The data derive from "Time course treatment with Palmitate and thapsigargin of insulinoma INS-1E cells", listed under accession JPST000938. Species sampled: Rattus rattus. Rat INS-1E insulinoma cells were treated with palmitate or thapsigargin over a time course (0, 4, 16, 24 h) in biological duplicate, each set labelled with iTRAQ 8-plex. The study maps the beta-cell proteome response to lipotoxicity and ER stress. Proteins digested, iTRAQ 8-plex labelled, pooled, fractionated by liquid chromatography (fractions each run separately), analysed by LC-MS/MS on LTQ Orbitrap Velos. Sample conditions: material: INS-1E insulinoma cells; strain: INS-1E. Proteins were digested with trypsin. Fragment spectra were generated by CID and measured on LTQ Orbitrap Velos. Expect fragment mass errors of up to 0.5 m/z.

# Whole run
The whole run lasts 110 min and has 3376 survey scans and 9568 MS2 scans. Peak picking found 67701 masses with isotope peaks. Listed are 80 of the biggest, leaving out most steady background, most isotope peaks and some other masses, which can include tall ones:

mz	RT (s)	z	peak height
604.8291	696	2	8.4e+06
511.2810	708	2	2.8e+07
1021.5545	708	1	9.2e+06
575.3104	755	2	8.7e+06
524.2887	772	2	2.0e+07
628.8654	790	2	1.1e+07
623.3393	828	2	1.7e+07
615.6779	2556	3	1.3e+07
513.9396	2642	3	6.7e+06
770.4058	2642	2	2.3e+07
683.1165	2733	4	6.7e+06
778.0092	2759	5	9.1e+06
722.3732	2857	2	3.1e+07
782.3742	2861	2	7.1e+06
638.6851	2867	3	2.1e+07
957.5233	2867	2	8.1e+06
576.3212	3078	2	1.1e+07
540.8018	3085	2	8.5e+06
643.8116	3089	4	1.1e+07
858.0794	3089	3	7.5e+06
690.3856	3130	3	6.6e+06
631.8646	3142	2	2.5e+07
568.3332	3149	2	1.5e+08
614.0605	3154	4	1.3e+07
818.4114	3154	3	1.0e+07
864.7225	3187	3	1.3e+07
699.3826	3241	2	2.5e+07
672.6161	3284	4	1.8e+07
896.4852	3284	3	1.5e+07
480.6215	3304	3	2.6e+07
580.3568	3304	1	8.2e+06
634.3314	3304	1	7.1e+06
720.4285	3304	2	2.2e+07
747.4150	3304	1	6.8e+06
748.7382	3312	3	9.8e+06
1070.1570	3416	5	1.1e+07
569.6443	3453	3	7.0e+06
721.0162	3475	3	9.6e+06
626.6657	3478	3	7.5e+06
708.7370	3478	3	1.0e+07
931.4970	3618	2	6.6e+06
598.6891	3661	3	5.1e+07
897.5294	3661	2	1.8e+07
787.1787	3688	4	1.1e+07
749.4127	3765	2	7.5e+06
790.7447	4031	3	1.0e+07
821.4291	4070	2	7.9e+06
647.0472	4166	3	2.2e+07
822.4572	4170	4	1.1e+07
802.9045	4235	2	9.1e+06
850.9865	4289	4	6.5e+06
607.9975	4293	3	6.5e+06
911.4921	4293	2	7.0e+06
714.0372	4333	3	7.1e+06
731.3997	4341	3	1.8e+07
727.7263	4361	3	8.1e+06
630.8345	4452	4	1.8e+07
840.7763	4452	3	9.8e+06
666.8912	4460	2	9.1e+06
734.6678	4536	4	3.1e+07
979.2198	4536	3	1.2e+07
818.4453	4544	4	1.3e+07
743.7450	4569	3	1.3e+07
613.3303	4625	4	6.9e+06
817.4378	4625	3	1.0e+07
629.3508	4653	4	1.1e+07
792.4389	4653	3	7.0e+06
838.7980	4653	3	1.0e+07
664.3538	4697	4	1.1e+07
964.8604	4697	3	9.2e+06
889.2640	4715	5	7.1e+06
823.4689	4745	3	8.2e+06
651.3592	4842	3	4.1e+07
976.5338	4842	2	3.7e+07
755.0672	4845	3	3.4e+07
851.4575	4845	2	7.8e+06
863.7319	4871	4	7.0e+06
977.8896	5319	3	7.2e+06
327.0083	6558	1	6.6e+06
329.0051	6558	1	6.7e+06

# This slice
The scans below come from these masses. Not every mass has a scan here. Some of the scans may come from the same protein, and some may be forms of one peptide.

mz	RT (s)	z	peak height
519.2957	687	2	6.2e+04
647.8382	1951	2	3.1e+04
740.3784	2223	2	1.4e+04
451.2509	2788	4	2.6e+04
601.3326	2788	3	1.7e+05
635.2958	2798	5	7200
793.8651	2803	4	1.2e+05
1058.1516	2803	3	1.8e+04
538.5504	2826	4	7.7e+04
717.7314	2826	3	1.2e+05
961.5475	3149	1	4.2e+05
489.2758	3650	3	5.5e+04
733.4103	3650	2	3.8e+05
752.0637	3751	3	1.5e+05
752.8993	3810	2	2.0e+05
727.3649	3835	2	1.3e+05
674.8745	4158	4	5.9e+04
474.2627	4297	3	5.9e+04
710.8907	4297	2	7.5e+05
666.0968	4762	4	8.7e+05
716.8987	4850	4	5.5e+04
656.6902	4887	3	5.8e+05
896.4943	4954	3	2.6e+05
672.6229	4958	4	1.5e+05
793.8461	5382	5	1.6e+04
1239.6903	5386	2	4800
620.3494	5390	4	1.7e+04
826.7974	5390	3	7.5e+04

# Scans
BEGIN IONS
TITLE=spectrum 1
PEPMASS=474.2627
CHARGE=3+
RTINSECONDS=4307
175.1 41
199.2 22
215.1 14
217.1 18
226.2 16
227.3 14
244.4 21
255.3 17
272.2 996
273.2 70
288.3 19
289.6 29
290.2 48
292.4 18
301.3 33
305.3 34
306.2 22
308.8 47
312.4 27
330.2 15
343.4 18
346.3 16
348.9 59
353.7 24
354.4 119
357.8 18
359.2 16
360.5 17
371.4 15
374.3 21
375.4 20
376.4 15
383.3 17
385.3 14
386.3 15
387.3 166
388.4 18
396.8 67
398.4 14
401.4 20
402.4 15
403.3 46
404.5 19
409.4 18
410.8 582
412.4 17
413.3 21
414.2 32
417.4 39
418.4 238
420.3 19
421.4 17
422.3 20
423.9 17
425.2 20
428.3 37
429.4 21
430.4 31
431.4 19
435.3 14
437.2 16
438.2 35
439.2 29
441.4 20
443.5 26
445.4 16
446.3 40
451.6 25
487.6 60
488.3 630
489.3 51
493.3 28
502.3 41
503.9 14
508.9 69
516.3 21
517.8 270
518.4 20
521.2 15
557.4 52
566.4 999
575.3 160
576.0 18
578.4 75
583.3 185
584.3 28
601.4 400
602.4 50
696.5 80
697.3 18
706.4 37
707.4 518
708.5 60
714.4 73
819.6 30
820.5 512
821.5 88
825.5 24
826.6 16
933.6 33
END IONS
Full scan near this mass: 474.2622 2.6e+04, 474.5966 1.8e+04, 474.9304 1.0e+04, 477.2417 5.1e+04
Suggested sequence: [+304.2054]-LC[+57.0215]ELLTDPR (near certain)
Peak annotations: 175.1 is y1 | 272.2 is y2 | 301.3 is y5²⁺ | 354.4 is b3²⁺ | 387.3 is y3 | 388.4 is y3 M+1 | 410.8 is b4²⁺ | 418.4 is b1 | 422.3 is y7²⁺ | 488.3 is y4 | 489.3 is y4 M+1 | 502.3 is y8²⁺ | 517.8 is b6²⁺ | 566.4 is b7-H2O²⁺ | 575.3 is b7²⁺ | 578.4 is b2 | 583.3 is y5-H2O | 601.4 is y5 | 602.4 is y5 M+1 | 707.4 is b3 | 708.5 is b3 M+1 | 714.4 is y6 | 820.5 is b4 | 821.5 is b4 M+1 | 933.6 is b5

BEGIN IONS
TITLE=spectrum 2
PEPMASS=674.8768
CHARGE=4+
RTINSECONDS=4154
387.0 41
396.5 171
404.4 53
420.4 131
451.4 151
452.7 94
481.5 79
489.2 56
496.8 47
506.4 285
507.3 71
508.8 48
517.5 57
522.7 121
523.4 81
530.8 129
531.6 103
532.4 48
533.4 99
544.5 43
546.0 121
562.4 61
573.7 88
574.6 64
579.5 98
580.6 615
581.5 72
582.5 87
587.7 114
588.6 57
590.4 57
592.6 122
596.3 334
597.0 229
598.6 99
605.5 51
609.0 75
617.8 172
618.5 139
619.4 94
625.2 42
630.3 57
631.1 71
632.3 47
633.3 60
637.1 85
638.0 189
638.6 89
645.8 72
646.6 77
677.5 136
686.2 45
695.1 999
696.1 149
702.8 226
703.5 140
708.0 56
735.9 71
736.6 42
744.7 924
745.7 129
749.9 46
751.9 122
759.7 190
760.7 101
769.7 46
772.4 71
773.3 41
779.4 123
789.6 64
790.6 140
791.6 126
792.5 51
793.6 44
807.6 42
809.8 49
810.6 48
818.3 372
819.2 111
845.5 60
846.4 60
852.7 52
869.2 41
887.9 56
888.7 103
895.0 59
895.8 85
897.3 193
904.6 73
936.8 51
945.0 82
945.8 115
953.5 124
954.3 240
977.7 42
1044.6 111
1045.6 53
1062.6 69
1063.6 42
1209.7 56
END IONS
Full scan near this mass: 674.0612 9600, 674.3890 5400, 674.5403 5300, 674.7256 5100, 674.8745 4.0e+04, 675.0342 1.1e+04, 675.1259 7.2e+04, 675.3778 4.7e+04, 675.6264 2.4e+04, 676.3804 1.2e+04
Suggested sequence: [+304.2054]-DLGSLNGTFVNDVRIPDQK[+304.2054] (near certain)
Peak annotations: 396.5 is y4²⁺ | 420.4 is b1 | 451.4 is y1 | 533.4 is b2 | 579.5 is y2 | 580.6 is y7²⁺ | 590.4 is b3 | 596.3 is b9-H2O²⁺ | 638.0 is y8²⁺ | 677.5 is b4 | 695.1 is y9²⁺ | 744.7 is y10²⁺ | 790.6 is b5 | 791.6 is y4 | 792.5 is y4 M+1 | 818.3 is y11²⁺ | 897.3 is y13²⁺ or b14²⁺ | 954.3 is y14²⁺ | 1044.6 is b8-H2O | 1062.6 is b8 | 1063.6 is b8 M+1 | 1209.7 is b9

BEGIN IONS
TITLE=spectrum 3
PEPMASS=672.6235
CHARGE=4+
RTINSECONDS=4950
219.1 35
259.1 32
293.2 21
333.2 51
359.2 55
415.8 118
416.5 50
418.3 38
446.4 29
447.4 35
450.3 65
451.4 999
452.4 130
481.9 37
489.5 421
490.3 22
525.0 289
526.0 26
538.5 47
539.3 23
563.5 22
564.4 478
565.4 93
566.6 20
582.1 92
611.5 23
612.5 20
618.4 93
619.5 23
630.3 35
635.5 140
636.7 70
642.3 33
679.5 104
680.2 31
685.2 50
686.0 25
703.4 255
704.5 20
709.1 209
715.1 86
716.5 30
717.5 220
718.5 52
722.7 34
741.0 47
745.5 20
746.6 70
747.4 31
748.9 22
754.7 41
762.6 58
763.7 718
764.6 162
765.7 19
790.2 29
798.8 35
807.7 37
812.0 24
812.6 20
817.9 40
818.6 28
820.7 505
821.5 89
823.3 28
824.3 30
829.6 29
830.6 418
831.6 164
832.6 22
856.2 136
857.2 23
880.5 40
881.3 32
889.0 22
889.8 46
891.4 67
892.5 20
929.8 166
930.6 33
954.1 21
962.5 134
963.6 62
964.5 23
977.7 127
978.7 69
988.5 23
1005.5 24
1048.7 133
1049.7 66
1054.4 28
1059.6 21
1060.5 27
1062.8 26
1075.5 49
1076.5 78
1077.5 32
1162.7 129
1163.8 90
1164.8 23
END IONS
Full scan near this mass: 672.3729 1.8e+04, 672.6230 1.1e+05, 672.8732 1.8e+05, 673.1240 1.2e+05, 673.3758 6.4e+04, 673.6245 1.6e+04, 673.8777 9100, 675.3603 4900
Suggested sequence: [+304.2054]-IAEVLFANPPSSTYEEALK[+304.2054] (near certain)
Peak annotations: 418.3 is b1 | 451.4 is y1 | 452.4 is y1 M+1 | 489.5 is b2 | 490.3 is b2 M+1 | 525.0 is b7²⁺ | 564.4 is y2 | 565.4 is y2 M+1 | 582.1 is b8²⁺ | 618.4 is b3 | 619.5 is b3 M+1 | 635.5 is y3 | 715.1 is y10²⁺ | 717.5 is b4 | 718.5 is b4 M+1 | 763.7 is y11²⁺ | 764.6 is y4 | 765.7 is y4 M+1 | 812.6 is b5-H2O | 820.7 is y12²⁺ | 830.6 is b5 | 831.6 is b5 M+1 | 856.2 is y13²⁺ | 929.8 is y14²⁺ | 962.5 is b15²⁺ | 977.7 is b6 | 978.7 is b6 M+1 | 1048.7 is b7 | 1049.7 is b7 M+1 | 1162.7 is b8 | 1163.8 is b8 M+1

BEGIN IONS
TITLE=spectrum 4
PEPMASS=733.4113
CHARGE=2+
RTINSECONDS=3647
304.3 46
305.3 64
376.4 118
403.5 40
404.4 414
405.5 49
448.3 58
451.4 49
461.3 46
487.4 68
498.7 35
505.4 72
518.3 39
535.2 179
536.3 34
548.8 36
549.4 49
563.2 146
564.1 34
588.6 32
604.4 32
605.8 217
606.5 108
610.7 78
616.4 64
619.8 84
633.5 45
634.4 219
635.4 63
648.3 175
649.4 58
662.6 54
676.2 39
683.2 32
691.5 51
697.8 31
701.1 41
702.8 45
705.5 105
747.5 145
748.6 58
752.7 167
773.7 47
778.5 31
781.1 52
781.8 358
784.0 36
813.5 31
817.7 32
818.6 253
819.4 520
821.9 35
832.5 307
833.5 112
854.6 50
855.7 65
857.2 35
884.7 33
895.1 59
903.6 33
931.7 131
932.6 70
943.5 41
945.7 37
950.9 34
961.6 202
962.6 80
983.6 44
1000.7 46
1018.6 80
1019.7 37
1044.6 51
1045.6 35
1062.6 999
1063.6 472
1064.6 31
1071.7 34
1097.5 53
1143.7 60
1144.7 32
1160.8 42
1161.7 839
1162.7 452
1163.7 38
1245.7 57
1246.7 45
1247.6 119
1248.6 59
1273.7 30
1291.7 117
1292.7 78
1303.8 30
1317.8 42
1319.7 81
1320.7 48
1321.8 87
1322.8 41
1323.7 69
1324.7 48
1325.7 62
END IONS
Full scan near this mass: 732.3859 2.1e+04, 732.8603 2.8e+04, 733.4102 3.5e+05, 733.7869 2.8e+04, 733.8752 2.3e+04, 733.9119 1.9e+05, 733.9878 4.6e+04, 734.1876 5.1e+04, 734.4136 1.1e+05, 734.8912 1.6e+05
Suggested sequence: [+304.2054]-VTELALSASDR (near certain)
Peak annotations: 376.4 is a1 | 404.4 is b1 | 405.5 is b1 M+1 | 448.3 is y4 | 487.4 is b2-H2O | 505.4 is b2 | 518.3 is y5-NH3 | 535.2 is y5 | 536.3 is y5 M+1 | 606.5 is a3 | 616.4 is b3-H2O | 634.4 is b3 | 635.4 is b3 M+1 | 648.3 is y6 | 649.4 is y6 M+1 | 747.5 is b4 | 748.6 is b4 M+1 | 818.6 is b5 | 832.5 is y8 | 833.5 is y8 M+1 | 903.6 is a6 | 931.7 is b6 | 932.6 is b6 M+1 | 943.5 is y9-H2O | 961.6 is y9 | 962.6 is y9 M+1 | 1000.7 is b7-H2O | 1018.6 is b7 | 1019.7 is b7 M+1 | 1044.6 is y10-H2O | 1062.6 is y10 | 1063.6 is y10 M+1 | 1071.7 is b8-H2O | 1273.7 is b10-H2O | 1291.7 is b10 | 1292.7 is b10 M+1

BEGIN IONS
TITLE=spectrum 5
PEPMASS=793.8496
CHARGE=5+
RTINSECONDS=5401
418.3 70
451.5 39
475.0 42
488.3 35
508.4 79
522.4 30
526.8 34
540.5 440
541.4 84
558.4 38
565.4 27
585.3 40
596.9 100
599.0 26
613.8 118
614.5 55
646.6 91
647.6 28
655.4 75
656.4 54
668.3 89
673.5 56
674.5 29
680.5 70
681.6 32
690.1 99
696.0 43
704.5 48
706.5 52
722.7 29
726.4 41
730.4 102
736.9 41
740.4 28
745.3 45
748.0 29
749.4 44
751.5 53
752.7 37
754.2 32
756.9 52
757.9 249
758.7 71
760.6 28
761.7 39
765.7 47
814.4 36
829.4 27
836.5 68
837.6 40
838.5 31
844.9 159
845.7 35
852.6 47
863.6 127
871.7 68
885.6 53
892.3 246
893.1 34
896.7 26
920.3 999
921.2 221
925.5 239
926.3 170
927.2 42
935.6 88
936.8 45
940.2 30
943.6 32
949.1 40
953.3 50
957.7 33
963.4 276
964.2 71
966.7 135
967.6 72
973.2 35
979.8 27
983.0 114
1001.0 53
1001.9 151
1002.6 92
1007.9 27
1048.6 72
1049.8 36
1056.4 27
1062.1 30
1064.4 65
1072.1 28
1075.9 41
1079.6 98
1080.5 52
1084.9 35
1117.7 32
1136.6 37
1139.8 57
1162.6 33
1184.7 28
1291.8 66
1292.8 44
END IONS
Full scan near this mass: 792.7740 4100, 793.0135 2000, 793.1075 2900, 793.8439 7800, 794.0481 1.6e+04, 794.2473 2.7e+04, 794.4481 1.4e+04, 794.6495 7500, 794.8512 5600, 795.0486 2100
Suggested sequence: [+304.2054]-IM[+15.9949]DATNILVSPLVYLYPDIPK[+304.2054]EEAFGK[+304.2054] (near certain)
Peak annotations: 418.3 is b1 | 451.5 is y1 | 508.4 is y2 | 540.5 is b7²⁺ | 565.4 is b2 | 596.9 is b8²⁺ | 646.6 is b9²⁺ | 655.4 is y3 | 680.5 is b3 | 681.6 is b3 M+1 | 690.1 is b10²⁺ | 751.5 is b4 | 757.9 is y8²⁺ | 844.9 is b13²⁺ | 852.6 is b5 | 863.6 is y17³⁺ | 892.3 is y18³⁺ | 920.3 is y11²⁺ | 925.5 is y19³⁺ | 966.7 is b6 | 983.0 is b15²⁺ | 1001.9 is y12²⁺ | 1079.6 is b7 | 1080.5 is b7 M+1 | 1291.8 is b9 | 1292.8 is b9 M+1

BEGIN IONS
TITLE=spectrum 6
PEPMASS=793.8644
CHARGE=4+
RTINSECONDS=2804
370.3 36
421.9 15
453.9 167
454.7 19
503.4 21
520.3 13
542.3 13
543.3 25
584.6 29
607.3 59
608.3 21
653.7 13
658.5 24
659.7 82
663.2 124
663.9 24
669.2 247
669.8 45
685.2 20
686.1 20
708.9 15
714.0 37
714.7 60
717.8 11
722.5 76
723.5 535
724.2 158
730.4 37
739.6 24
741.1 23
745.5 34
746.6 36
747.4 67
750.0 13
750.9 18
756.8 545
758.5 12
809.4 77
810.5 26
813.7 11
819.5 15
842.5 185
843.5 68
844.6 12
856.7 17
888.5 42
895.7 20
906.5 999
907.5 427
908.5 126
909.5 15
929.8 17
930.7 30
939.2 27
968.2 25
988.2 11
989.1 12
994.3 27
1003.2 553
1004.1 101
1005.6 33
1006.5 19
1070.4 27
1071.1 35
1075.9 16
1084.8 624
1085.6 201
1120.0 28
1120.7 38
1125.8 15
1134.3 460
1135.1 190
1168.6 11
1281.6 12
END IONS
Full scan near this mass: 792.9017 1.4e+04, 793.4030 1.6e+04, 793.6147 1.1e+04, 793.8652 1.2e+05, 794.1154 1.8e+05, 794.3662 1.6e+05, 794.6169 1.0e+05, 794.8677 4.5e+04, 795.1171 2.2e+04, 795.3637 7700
Suggested sequence: [+304.2054]-RYDQSEEREEYSQYVPSDSTM[+15.9949]PR (near certain)
Peak annotations: 370.3 is b3²⁺ | 453.9 is y8²⁺ | 607.3 is y5 | 608.3 is y5 M+1 | 663.2 is b13-H2O³⁺ | 669.2 is b13³⁺ | 723.5 is b14³⁺ | 739.6 is b3 | 756.8 is b15³⁺ | 809.4 is y7 | 810.5 is y7 M+1 | 888.5 is y8-H2O | 906.5 is y8 | 907.5 is y8 M+1 | 939.2 is b12²⁺ | 1003.2 is b13²⁺ | 1005.6 is y9 | 1006.5 is y9 M+1 | 1084.8 is b14²⁺ | 1134.3 is b15²⁺

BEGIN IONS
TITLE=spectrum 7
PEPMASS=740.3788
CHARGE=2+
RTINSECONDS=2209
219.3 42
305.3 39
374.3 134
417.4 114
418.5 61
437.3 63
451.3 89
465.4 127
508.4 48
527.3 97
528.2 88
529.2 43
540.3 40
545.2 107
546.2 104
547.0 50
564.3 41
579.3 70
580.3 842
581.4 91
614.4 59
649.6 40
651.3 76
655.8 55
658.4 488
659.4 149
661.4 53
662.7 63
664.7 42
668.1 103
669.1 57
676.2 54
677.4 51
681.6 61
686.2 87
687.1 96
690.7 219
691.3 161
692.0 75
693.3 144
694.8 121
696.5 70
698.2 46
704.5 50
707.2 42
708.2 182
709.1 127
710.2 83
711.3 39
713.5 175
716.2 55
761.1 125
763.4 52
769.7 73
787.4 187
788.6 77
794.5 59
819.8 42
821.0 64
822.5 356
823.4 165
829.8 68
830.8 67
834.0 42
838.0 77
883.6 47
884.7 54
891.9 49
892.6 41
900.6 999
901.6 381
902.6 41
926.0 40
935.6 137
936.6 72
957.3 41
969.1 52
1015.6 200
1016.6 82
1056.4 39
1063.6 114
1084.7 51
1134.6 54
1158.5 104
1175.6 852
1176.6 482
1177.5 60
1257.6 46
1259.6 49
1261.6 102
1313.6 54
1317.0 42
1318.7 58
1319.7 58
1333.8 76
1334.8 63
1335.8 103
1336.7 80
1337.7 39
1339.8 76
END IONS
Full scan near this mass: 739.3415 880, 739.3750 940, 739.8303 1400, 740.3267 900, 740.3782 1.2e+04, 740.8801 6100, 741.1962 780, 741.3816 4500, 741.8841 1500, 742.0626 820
Suggested sequence: [+304.2054]-C[+57.0215]DLEIQANGR (near certain)
Peak annotations: 417.4 is y4 | 437.3 is a1 | 465.4 is b1 | 508.4 is y9²⁺ | 580.3 is b2 | 581.4 is b2 M+1 | 658.4 is y6 | 659.4 is y6 M+1 | 693.3 is b3 | 787.4 is y7 | 788.6 is y7 M+1 | 794.5 is a4 | 822.5 is b4 | 823.4 is b4 M+1 | 883.6 is y8-NH3 | 900.6 is y8 | 901.6 is y8 M+1 | 935.6 is b5 | 936.6 is b5 M+1 | 1015.6 is y9 | 1016.6 is y9 M+1 | 1063.6 is b6 | 1134.6 is b7

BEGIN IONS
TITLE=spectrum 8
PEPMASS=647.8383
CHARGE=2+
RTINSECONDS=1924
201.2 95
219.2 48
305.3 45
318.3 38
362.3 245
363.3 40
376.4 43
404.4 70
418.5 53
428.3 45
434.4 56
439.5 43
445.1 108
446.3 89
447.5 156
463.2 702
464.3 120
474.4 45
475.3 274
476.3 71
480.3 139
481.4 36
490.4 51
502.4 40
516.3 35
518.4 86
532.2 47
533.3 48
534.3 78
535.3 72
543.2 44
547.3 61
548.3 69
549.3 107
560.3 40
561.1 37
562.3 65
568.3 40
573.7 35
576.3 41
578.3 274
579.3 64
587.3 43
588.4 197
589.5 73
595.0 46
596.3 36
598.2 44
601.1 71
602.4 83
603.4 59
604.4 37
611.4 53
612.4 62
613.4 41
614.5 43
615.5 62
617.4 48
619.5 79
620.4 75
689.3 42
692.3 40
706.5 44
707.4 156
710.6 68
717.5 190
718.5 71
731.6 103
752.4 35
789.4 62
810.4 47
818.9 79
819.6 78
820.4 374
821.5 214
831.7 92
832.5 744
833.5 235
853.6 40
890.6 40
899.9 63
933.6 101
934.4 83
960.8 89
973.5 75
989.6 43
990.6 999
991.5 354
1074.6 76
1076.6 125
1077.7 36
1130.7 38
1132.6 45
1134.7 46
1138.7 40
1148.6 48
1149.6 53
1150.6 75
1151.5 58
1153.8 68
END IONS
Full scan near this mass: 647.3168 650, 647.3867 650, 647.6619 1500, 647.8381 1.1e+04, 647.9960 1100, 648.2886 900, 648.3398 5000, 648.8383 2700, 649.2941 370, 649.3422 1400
Suggested sequence: [+304.2054]-GILEDQC[+57.0215]R (near certain)
Peak annotations: 362.3 is b1 | 363.3 is b1 M+1 | 447.5 is a2 | 463.2 is y3 | 464.3 is y3 M+1 | 475.3 is b2 | 476.3 is b2 M+1 | 560.3 is y4-H2O | 578.3 is y4 | 579.3 is y4 M+1 | 588.4 is b3 | 589.5 is b3 M+1 | 707.4 is y5 | 717.5 is b4 | 718.5 is b4 M+1 | 820.4 is y6 | 821.5 is y6 M+1 | 832.5 is b5 | 833.5 is b5 M+1 | 933.6 is y7

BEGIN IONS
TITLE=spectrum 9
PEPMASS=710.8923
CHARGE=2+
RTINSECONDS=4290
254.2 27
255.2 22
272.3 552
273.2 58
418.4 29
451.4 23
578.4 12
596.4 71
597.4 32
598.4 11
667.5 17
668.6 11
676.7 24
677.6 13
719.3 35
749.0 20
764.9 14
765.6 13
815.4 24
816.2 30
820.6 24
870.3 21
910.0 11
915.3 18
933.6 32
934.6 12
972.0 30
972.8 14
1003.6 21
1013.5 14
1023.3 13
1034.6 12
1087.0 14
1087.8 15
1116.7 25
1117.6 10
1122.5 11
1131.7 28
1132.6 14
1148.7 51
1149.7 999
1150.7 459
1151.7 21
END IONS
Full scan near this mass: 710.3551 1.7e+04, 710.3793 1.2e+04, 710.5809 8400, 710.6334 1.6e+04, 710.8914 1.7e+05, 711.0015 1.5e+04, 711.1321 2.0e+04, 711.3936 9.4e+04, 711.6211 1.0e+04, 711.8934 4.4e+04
The same neutral mass as scan 1, at another charge and at about the same time. Shared peaks include that scan's b1, b2, b4, b5 and y2.
Suggested sequence: [+304.2054]-LC[+57.0215]ELLTDPR (very likely)
Peak annotations: 254.2 is y2-H2O | 272.3 is y2 | 418.4 is b1 | 578.4 is b2 | 820.6 is b4 | 933.6 is b5 | 934.6 is b5 M+1 | 1003.6 is y8 | 1131.7 is b7-H2O | 1132.6 is b7-H2O M+1 | 1149.7 is b7 | 1150.7 is b7 M+1

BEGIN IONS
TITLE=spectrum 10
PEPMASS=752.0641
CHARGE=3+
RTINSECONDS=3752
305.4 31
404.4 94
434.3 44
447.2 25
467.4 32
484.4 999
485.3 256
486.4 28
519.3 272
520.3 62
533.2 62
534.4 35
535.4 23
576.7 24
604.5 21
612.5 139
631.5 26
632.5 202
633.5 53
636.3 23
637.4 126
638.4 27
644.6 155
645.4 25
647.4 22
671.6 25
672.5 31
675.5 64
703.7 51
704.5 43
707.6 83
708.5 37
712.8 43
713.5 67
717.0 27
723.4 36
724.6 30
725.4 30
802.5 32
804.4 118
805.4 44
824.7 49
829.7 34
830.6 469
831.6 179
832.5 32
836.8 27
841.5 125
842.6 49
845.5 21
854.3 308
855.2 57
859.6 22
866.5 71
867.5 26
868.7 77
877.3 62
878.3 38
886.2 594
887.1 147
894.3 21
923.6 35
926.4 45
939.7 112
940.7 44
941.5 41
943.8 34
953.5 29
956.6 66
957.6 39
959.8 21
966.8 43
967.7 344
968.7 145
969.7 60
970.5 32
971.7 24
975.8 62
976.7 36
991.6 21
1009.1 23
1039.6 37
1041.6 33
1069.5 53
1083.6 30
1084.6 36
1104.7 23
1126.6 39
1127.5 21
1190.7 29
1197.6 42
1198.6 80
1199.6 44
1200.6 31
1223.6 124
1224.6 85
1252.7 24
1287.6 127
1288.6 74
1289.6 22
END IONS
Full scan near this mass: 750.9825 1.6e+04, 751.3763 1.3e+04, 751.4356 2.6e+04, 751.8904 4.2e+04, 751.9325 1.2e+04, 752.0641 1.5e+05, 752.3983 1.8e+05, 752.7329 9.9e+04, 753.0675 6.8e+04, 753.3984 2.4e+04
Suggested sequence: [+304.2054]-VDLVVHPSM[+15.9949]DQNDPLVR (near certain)
Peak annotations: 404.4 is b1 | 467.4 is y4-NH3 | 484.4 is y4 | 485.3 is y4 M+1 | 519.3 is b2 | 520.3 is b2 M+1 | 604.5 is a3 | 632.5 is b3 | 633.5 is b3 M+1 | 644.6 is y11²⁺ | 707.6 is b10²⁺ | 712.8 is y12²⁺ | 830.6 is b5 | 831.6 is b5 M+1 | 841.5 is y7 | 842.6 is y7 M+1 | 886.2 is b13²⁺ | 939.7 is a6 | 956.6 is y8 | 957.6 is y8 M+1 | 967.7 is b6 | 968.7 is b6 M+1 | 1190.7 is y10 | 1287.6 is y11 | 1288.6 is y11 M+1

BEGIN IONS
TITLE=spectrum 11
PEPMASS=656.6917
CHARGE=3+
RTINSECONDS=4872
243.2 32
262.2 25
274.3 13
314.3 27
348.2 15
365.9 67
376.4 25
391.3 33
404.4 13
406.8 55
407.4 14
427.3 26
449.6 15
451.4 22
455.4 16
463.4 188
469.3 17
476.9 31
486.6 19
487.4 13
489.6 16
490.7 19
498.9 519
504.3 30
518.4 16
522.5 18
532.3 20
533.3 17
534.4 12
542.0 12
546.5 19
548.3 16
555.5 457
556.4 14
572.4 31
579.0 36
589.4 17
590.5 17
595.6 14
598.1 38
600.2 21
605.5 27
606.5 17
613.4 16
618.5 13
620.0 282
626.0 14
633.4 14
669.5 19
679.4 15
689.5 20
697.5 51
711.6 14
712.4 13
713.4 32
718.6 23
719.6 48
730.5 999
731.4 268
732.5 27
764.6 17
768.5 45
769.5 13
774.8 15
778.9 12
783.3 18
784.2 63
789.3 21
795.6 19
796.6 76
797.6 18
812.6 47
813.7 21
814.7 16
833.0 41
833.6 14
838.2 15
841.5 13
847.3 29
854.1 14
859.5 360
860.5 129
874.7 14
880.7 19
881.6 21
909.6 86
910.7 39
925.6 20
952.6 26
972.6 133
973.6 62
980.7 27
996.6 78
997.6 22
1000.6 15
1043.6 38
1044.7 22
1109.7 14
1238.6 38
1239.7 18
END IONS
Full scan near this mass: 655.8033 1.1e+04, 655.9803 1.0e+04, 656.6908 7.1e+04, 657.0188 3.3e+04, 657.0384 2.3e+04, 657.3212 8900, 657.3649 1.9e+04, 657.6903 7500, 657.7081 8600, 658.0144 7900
Suggested sequence: FAEELIHRLEAVQRTR (likely)
Peak annotations: 498.9 is b8²⁺ | 555.5 is b9²⁺ | 620.0 is b10²⁺ | 713.4 is y6-NH3 | 730.5 is y6 | 731.4 is y6 M+1 | 859.5 is y7 | 860.5 is y7 M+1 | 972.6 is y8 | 973.6 is y8 M+1 | 996.6 is b8 | 997.6 is b8 M+1 | 1238.6 is b10 | 1239.7 is b10 M+1

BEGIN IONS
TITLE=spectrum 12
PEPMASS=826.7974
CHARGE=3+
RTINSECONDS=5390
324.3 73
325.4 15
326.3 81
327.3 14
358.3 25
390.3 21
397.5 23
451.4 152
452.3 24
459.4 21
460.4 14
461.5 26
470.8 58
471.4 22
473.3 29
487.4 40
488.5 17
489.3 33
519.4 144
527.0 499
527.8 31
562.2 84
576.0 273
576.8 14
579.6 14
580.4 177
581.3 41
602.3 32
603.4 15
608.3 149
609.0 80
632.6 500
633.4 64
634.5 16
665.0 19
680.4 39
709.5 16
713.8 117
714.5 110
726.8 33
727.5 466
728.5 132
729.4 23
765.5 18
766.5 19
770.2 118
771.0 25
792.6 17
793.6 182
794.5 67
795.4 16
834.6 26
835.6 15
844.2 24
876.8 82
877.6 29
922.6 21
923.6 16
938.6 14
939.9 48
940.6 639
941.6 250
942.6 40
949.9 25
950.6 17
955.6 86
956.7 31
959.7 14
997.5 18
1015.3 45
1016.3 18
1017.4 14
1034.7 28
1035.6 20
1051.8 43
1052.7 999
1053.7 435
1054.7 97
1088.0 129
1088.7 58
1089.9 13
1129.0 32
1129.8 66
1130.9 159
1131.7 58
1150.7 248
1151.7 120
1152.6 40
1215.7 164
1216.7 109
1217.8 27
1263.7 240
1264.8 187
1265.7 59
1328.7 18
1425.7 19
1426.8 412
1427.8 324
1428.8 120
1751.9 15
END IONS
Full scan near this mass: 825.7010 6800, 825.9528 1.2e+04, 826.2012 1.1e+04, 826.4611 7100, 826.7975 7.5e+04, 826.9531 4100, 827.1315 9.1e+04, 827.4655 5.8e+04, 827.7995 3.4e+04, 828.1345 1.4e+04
Suggested sequence: [+304.2054]-EM[+15.9949]VLFPLLYPEVFEK[+304.2054] (near certain)
Peak annotations: 451.4 is y1 | 452.3 is y1 M+1 | 519.4 is b6²⁺ | 527.0 is y6²⁺ | 576.0 is b7²⁺ | 580.4 is y2 | 581.3 is b2 | 608.3 is y7²⁺ | 632.6 is b8²⁺ | 680.4 is b3 | 713.8 is b9²⁺ | 727.5 is y3 | 728.5 is y3 M+1 | 770.2 is y10²⁺ | 793.6 is b4 | 794.5 is b4 M+1 | 834.6 is y11-H2O²⁺ | 876.8 is b12²⁺ | 922.6 is b5-H2O | 940.6 is b5 | 941.6 is b5 M+1 | 955.6 is y5 | 956.7 is y5 M+1 | 1034.7 is y6-H2O | 1052.7 is y6 | 1053.7 is y6 M+1 | 1150.7 is b7 | 1151.7 is b7 M+1 | 1215.7 is y7 | 1216.7 is y7 M+1 | 1263.7 is b8 | 1264.8 is b8 M+1 | 1426.8 is b9 | 1427.8 is b9 M+1

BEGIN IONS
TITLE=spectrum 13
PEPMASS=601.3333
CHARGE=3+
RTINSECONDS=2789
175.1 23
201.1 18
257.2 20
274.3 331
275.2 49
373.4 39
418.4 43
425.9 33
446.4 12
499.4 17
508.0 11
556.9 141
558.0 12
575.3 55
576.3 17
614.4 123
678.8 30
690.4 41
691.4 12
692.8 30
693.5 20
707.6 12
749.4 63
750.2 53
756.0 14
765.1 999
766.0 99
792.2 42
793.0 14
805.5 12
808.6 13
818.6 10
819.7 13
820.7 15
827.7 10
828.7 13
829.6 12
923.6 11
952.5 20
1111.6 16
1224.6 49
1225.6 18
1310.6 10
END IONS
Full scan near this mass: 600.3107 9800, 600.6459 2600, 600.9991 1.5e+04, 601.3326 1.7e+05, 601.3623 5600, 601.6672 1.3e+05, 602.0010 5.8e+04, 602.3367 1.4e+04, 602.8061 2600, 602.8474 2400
Suggested sequence: [+304.2054]-LK[+304.2054]FDDEGDVR (near certain)
Peak annotations: 175.1 is y1 | 274.3 is y2 | 418.4 is b1 | 425.9 is b2²⁺ | 556.9 is b4²⁺ | 575.3 is y5 | 576.3 is y5 M+1 | 614.4 is b5²⁺ | 678.8 is b6²⁺ | 690.4 is y6 | 691.4 is y6 M+1 | 692.8 is y9²⁺ | 765.1 is b8²⁺ | 952.5 is y8

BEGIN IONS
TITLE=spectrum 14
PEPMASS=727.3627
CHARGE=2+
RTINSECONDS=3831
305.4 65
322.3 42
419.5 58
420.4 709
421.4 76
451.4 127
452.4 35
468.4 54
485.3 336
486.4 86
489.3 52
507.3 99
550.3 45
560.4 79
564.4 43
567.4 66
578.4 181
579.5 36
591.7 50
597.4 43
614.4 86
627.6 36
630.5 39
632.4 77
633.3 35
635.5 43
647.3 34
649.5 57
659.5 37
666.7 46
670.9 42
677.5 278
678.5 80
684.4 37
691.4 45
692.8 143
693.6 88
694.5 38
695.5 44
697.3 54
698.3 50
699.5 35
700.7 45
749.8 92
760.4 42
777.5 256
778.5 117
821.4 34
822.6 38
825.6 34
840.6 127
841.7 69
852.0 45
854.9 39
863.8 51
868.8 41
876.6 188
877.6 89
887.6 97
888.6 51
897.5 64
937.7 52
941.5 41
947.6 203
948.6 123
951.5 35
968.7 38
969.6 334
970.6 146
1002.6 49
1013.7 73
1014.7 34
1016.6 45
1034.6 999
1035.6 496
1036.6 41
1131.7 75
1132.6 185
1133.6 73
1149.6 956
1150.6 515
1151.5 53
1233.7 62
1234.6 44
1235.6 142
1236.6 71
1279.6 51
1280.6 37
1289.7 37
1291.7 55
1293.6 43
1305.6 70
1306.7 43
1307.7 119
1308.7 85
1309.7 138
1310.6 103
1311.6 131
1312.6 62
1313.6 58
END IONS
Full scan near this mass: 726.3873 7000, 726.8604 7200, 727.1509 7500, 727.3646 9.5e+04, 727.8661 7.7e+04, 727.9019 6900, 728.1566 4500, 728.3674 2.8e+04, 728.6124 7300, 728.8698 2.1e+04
Suggested sequence: [+304.2054]-DSAVYEYFR (near certain)
Peak annotations: 305.4 is y2-NH3 | 322.3 is y2 | 420.4 is b1 | 421.4 is b1 M+1 | 468.4 is y3-NH3 | 485.3 is y3 | 486.4 is y3 M+1 | 489.3 is b2-H2O | 507.3 is b2 | 550.3 is a3 | 560.4 is b3-H2O | 578.4 is b3 | 579.5 is b3 M+1 | 597.4 is y4-NH3 | 614.4 is y4 | 649.5 is a4 | 659.5 is b4-H2O | 677.5 is b4 | 678.5 is b4 M+1 | 760.4 is y5-NH3 | 777.5 is y5 | 778.5 is y5 M+1 | 822.6 is b5-H2O | 840.6 is b5 | 841.7 is b5 M+1 | 876.6 is y6 | 877.6 is y6 M+1 | 947.6 is y7 | 948.6 is y7 M+1 | 951.5 is b6-H2O | 969.6 is b6 | 970.6 is b6 M+1 | 1016.6 is y8-H2O | 1034.6 is y8 | 1035.6 is y8 M+1 | 1132.6 is b7 | 1133.6 is b7 M+1 | 1279.6 is b8 | 1280.6 is b8 M+1

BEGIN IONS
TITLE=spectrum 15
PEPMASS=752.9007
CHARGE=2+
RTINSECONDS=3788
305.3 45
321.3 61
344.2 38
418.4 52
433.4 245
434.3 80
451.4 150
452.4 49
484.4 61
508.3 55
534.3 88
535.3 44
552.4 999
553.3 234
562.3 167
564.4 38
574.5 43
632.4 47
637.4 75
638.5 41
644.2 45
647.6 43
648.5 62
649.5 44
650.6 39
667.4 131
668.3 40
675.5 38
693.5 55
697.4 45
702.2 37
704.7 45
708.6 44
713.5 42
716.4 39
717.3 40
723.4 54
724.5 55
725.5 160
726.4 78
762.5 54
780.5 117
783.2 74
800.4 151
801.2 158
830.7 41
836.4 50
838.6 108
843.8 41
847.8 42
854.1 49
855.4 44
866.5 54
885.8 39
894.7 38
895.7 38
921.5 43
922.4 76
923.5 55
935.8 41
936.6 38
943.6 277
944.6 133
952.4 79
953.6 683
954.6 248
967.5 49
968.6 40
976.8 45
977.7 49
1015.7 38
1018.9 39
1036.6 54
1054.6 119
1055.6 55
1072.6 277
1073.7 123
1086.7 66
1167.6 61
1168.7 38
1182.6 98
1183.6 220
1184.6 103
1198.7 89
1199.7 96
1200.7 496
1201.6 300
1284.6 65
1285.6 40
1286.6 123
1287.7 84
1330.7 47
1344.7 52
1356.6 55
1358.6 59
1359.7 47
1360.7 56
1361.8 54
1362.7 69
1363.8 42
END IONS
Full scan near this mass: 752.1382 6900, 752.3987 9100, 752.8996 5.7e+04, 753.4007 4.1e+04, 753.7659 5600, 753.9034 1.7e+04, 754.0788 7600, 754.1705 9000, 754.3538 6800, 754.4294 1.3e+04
Suggested sequence: [+304.2054]-QEYLDTLYR (near certain)
Peak annotations: 321.3 is y2-NH3 | 433.4 is b1 | 451.4 is y3 | 452.4 is y3 M+1 | 534.3 is a2 or y4-H2O | 552.4 is y4 | 553.3 is y4 M+1 | 562.3 is b2 | 667.4 is y5 | 668.3 is y5 M+1 | 697.4 is a3 | 725.5 is b3 | 726.4 is b3 M+1 | 762.5 is y6-H2O | 780.5 is y6 | 838.6 is b4 | 943.6 is y7 | 944.6 is y7 M+1 | 953.6 is b5 | 954.6 is b5 M+1 | 1036.6 is b6-H2O | 1054.6 is b6 | 1072.6 is y8 | 1073.7 is y8 M+1 | 1167.6 is b7 | 1168.7 is b7 M+1 | 1330.7 is b8

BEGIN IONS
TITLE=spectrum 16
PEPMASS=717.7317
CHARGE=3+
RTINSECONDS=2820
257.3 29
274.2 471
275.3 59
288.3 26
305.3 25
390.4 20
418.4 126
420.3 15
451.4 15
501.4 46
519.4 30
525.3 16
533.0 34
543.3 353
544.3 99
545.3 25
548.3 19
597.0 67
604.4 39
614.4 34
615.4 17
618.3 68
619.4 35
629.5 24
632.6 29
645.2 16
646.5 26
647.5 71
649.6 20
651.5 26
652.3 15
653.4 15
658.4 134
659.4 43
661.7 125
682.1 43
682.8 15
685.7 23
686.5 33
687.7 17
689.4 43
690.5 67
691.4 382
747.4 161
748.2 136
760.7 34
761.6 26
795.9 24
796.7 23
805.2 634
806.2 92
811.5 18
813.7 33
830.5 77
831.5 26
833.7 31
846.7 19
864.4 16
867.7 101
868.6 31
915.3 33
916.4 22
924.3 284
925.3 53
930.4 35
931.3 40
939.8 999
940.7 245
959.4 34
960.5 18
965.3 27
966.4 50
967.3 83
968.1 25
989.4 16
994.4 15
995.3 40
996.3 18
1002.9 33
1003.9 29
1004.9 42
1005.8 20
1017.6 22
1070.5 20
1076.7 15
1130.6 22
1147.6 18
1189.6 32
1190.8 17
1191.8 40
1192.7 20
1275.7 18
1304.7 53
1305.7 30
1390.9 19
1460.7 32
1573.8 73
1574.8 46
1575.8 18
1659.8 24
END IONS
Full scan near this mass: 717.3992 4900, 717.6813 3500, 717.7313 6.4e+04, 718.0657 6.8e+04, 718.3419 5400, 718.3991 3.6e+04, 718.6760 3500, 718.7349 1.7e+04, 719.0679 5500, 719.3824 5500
Suggested sequence: [+304.2054]-LTLK[+304.2054]QEGDDGPDVR (near certain)
Peak annotations: 257.3 is y2-NH3 | 274.2 is y2 | 390.4 is a1 | 418.4 is b1 | 501.4 is b2-H2O | 519.4 is b2 | 533.0 is b4²⁺ | 543.3 is y5 | 597.0 is b5²⁺ | 604.4 is a3 | 614.4 is b3-H2O | 615.4 is b3-H2O M+1 | 632.6 is b3 | 658.4 is y6 | 659.4 is y6 M+1 | 661.7 is b6²⁺ | 747.4 is b8²⁺ | 760.7 is y11²⁺ | 805.2 is b9²⁺ | 830.5 is y8 | 831.5 is y8 M+1 | 833.7 is b10²⁺ | 867.7 is y13²⁺ | 939.8 is b12²⁺ | 959.4 is y9 | 960.5 is y9 M+1 | 1070.5 is y10-NH3

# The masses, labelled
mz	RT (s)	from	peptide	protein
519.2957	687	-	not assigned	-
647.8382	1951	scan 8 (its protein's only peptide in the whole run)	[+304.2054]-GILEDQC[+57.0215]R	Adat3 (rests on one peptide)
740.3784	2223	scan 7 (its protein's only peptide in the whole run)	[+304.2054]-C[+57.0215]DLEIQANGR	Tgm2 (rests on one peptide)
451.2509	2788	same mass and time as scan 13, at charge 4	[+304.2054]-LK[+304.2054]FDDEGDVR	Ppp4r2
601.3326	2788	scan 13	[+304.2054]-LK[+304.2054]FDDEGDVR	Ppp4r2
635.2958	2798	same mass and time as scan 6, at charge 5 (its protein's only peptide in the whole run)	[+304.2054]-RYDQSEEREEYSQYVPSDSTM[+15.9949]PR	Rims2 (or a close relative) (rests on one peptide)
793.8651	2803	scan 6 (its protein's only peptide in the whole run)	[+304.2054]-RYDQSEEREEYSQYVPSDSTM[+15.9949]PR	Rims2 (or a close relative) (rests on one peptide)
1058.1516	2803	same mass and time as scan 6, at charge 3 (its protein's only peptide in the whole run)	[+304.2054]-RYDQSEEREEYSQYVPSDSTM[+15.9949]PR	Rims2 (or a close relative) (rests on one peptide)
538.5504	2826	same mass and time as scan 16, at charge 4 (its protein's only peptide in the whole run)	[+304.2054]-LTLK[+304.2054]QEGDDGPDVR	Rapgef1 (rests on one peptide)
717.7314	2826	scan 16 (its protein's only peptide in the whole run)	[+304.2054]-LTLK[+304.2054]QEGDDGPDVR	Rapgef1 (rests on one peptide)
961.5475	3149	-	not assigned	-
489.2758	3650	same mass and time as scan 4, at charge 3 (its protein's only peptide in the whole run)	[+304.2054]-VTELALSASDR	Prkdc (rests on one peptide)
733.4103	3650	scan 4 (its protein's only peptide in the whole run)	[+304.2054]-VTELALSASDR	Prkdc (rests on one peptide)
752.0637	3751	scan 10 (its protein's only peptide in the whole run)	[+304.2054]-VDLVVHPSM[+15.9949]DQNDPLVR	Gtf3c1 (rests on one peptide)
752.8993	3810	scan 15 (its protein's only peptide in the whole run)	[+304.2054]-QEYLDTLYR	Eif3e (rests on one peptide)
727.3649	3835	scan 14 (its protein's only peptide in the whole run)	[+304.2054]-DSAVYEYFR	Grid1 (rests on one peptide)
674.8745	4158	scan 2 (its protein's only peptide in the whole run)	[+304.2054]-DLGSLNGTFVNDVRIPDQK[+304.2054]	Cep170b (rests on one peptide)
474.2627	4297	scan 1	[+304.2054]-LC[+57.0215]ELLTDPR	Ppp4r2
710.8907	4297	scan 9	[+304.2054]-LC[+57.0215]ELLTDPR	Ppp4r2
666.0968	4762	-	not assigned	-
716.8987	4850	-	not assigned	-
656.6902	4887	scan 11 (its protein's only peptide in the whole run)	FAEELIHRLEAVQRTR (uncertain)	Axin1, if the peptide is right (rests on one peptide)
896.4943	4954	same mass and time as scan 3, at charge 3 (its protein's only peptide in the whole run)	[+304.2054]-IAEVLFANPPSSTYEEALK[+304.2054]	Rmdn1 (rests on one peptide)
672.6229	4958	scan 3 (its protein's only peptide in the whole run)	[+304.2054]-IAEVLFANPPSSTYEEALK[+304.2054]	Rmdn1 (rests on one peptide)
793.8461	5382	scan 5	[+304.2054]-IM[+15.9949]DATNILVSPLVYLYPDIPK[+304.2054]EEAFGK[+304.2054]	Stat3
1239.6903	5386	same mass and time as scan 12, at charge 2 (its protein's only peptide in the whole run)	[+304.2054]-EM[+15.9949]VLFPLLYPEVFEK[+304.2054]	Atad2 (rests on one peptide)
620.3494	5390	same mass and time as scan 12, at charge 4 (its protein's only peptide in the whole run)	[+304.2054]-EM[+15.9949]VLFPLLYPEVFEK[+304.2054]	Atad2 (rests on one peptide)
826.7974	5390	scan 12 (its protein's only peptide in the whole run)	[+304.2054]-EM[+15.9949]VLFPLLYPEVFEK[+304.2054]	Atad2 (rests on one peptide)

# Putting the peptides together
- Scans 1, 9 and 13: 2 peptides of Protein phosphatase 4, regulatory subunit 2 (Ppp4r2, D4A8H5, Rattus norvegicus). These scans cover residues 104-112 and 248-257 of its 413 residues.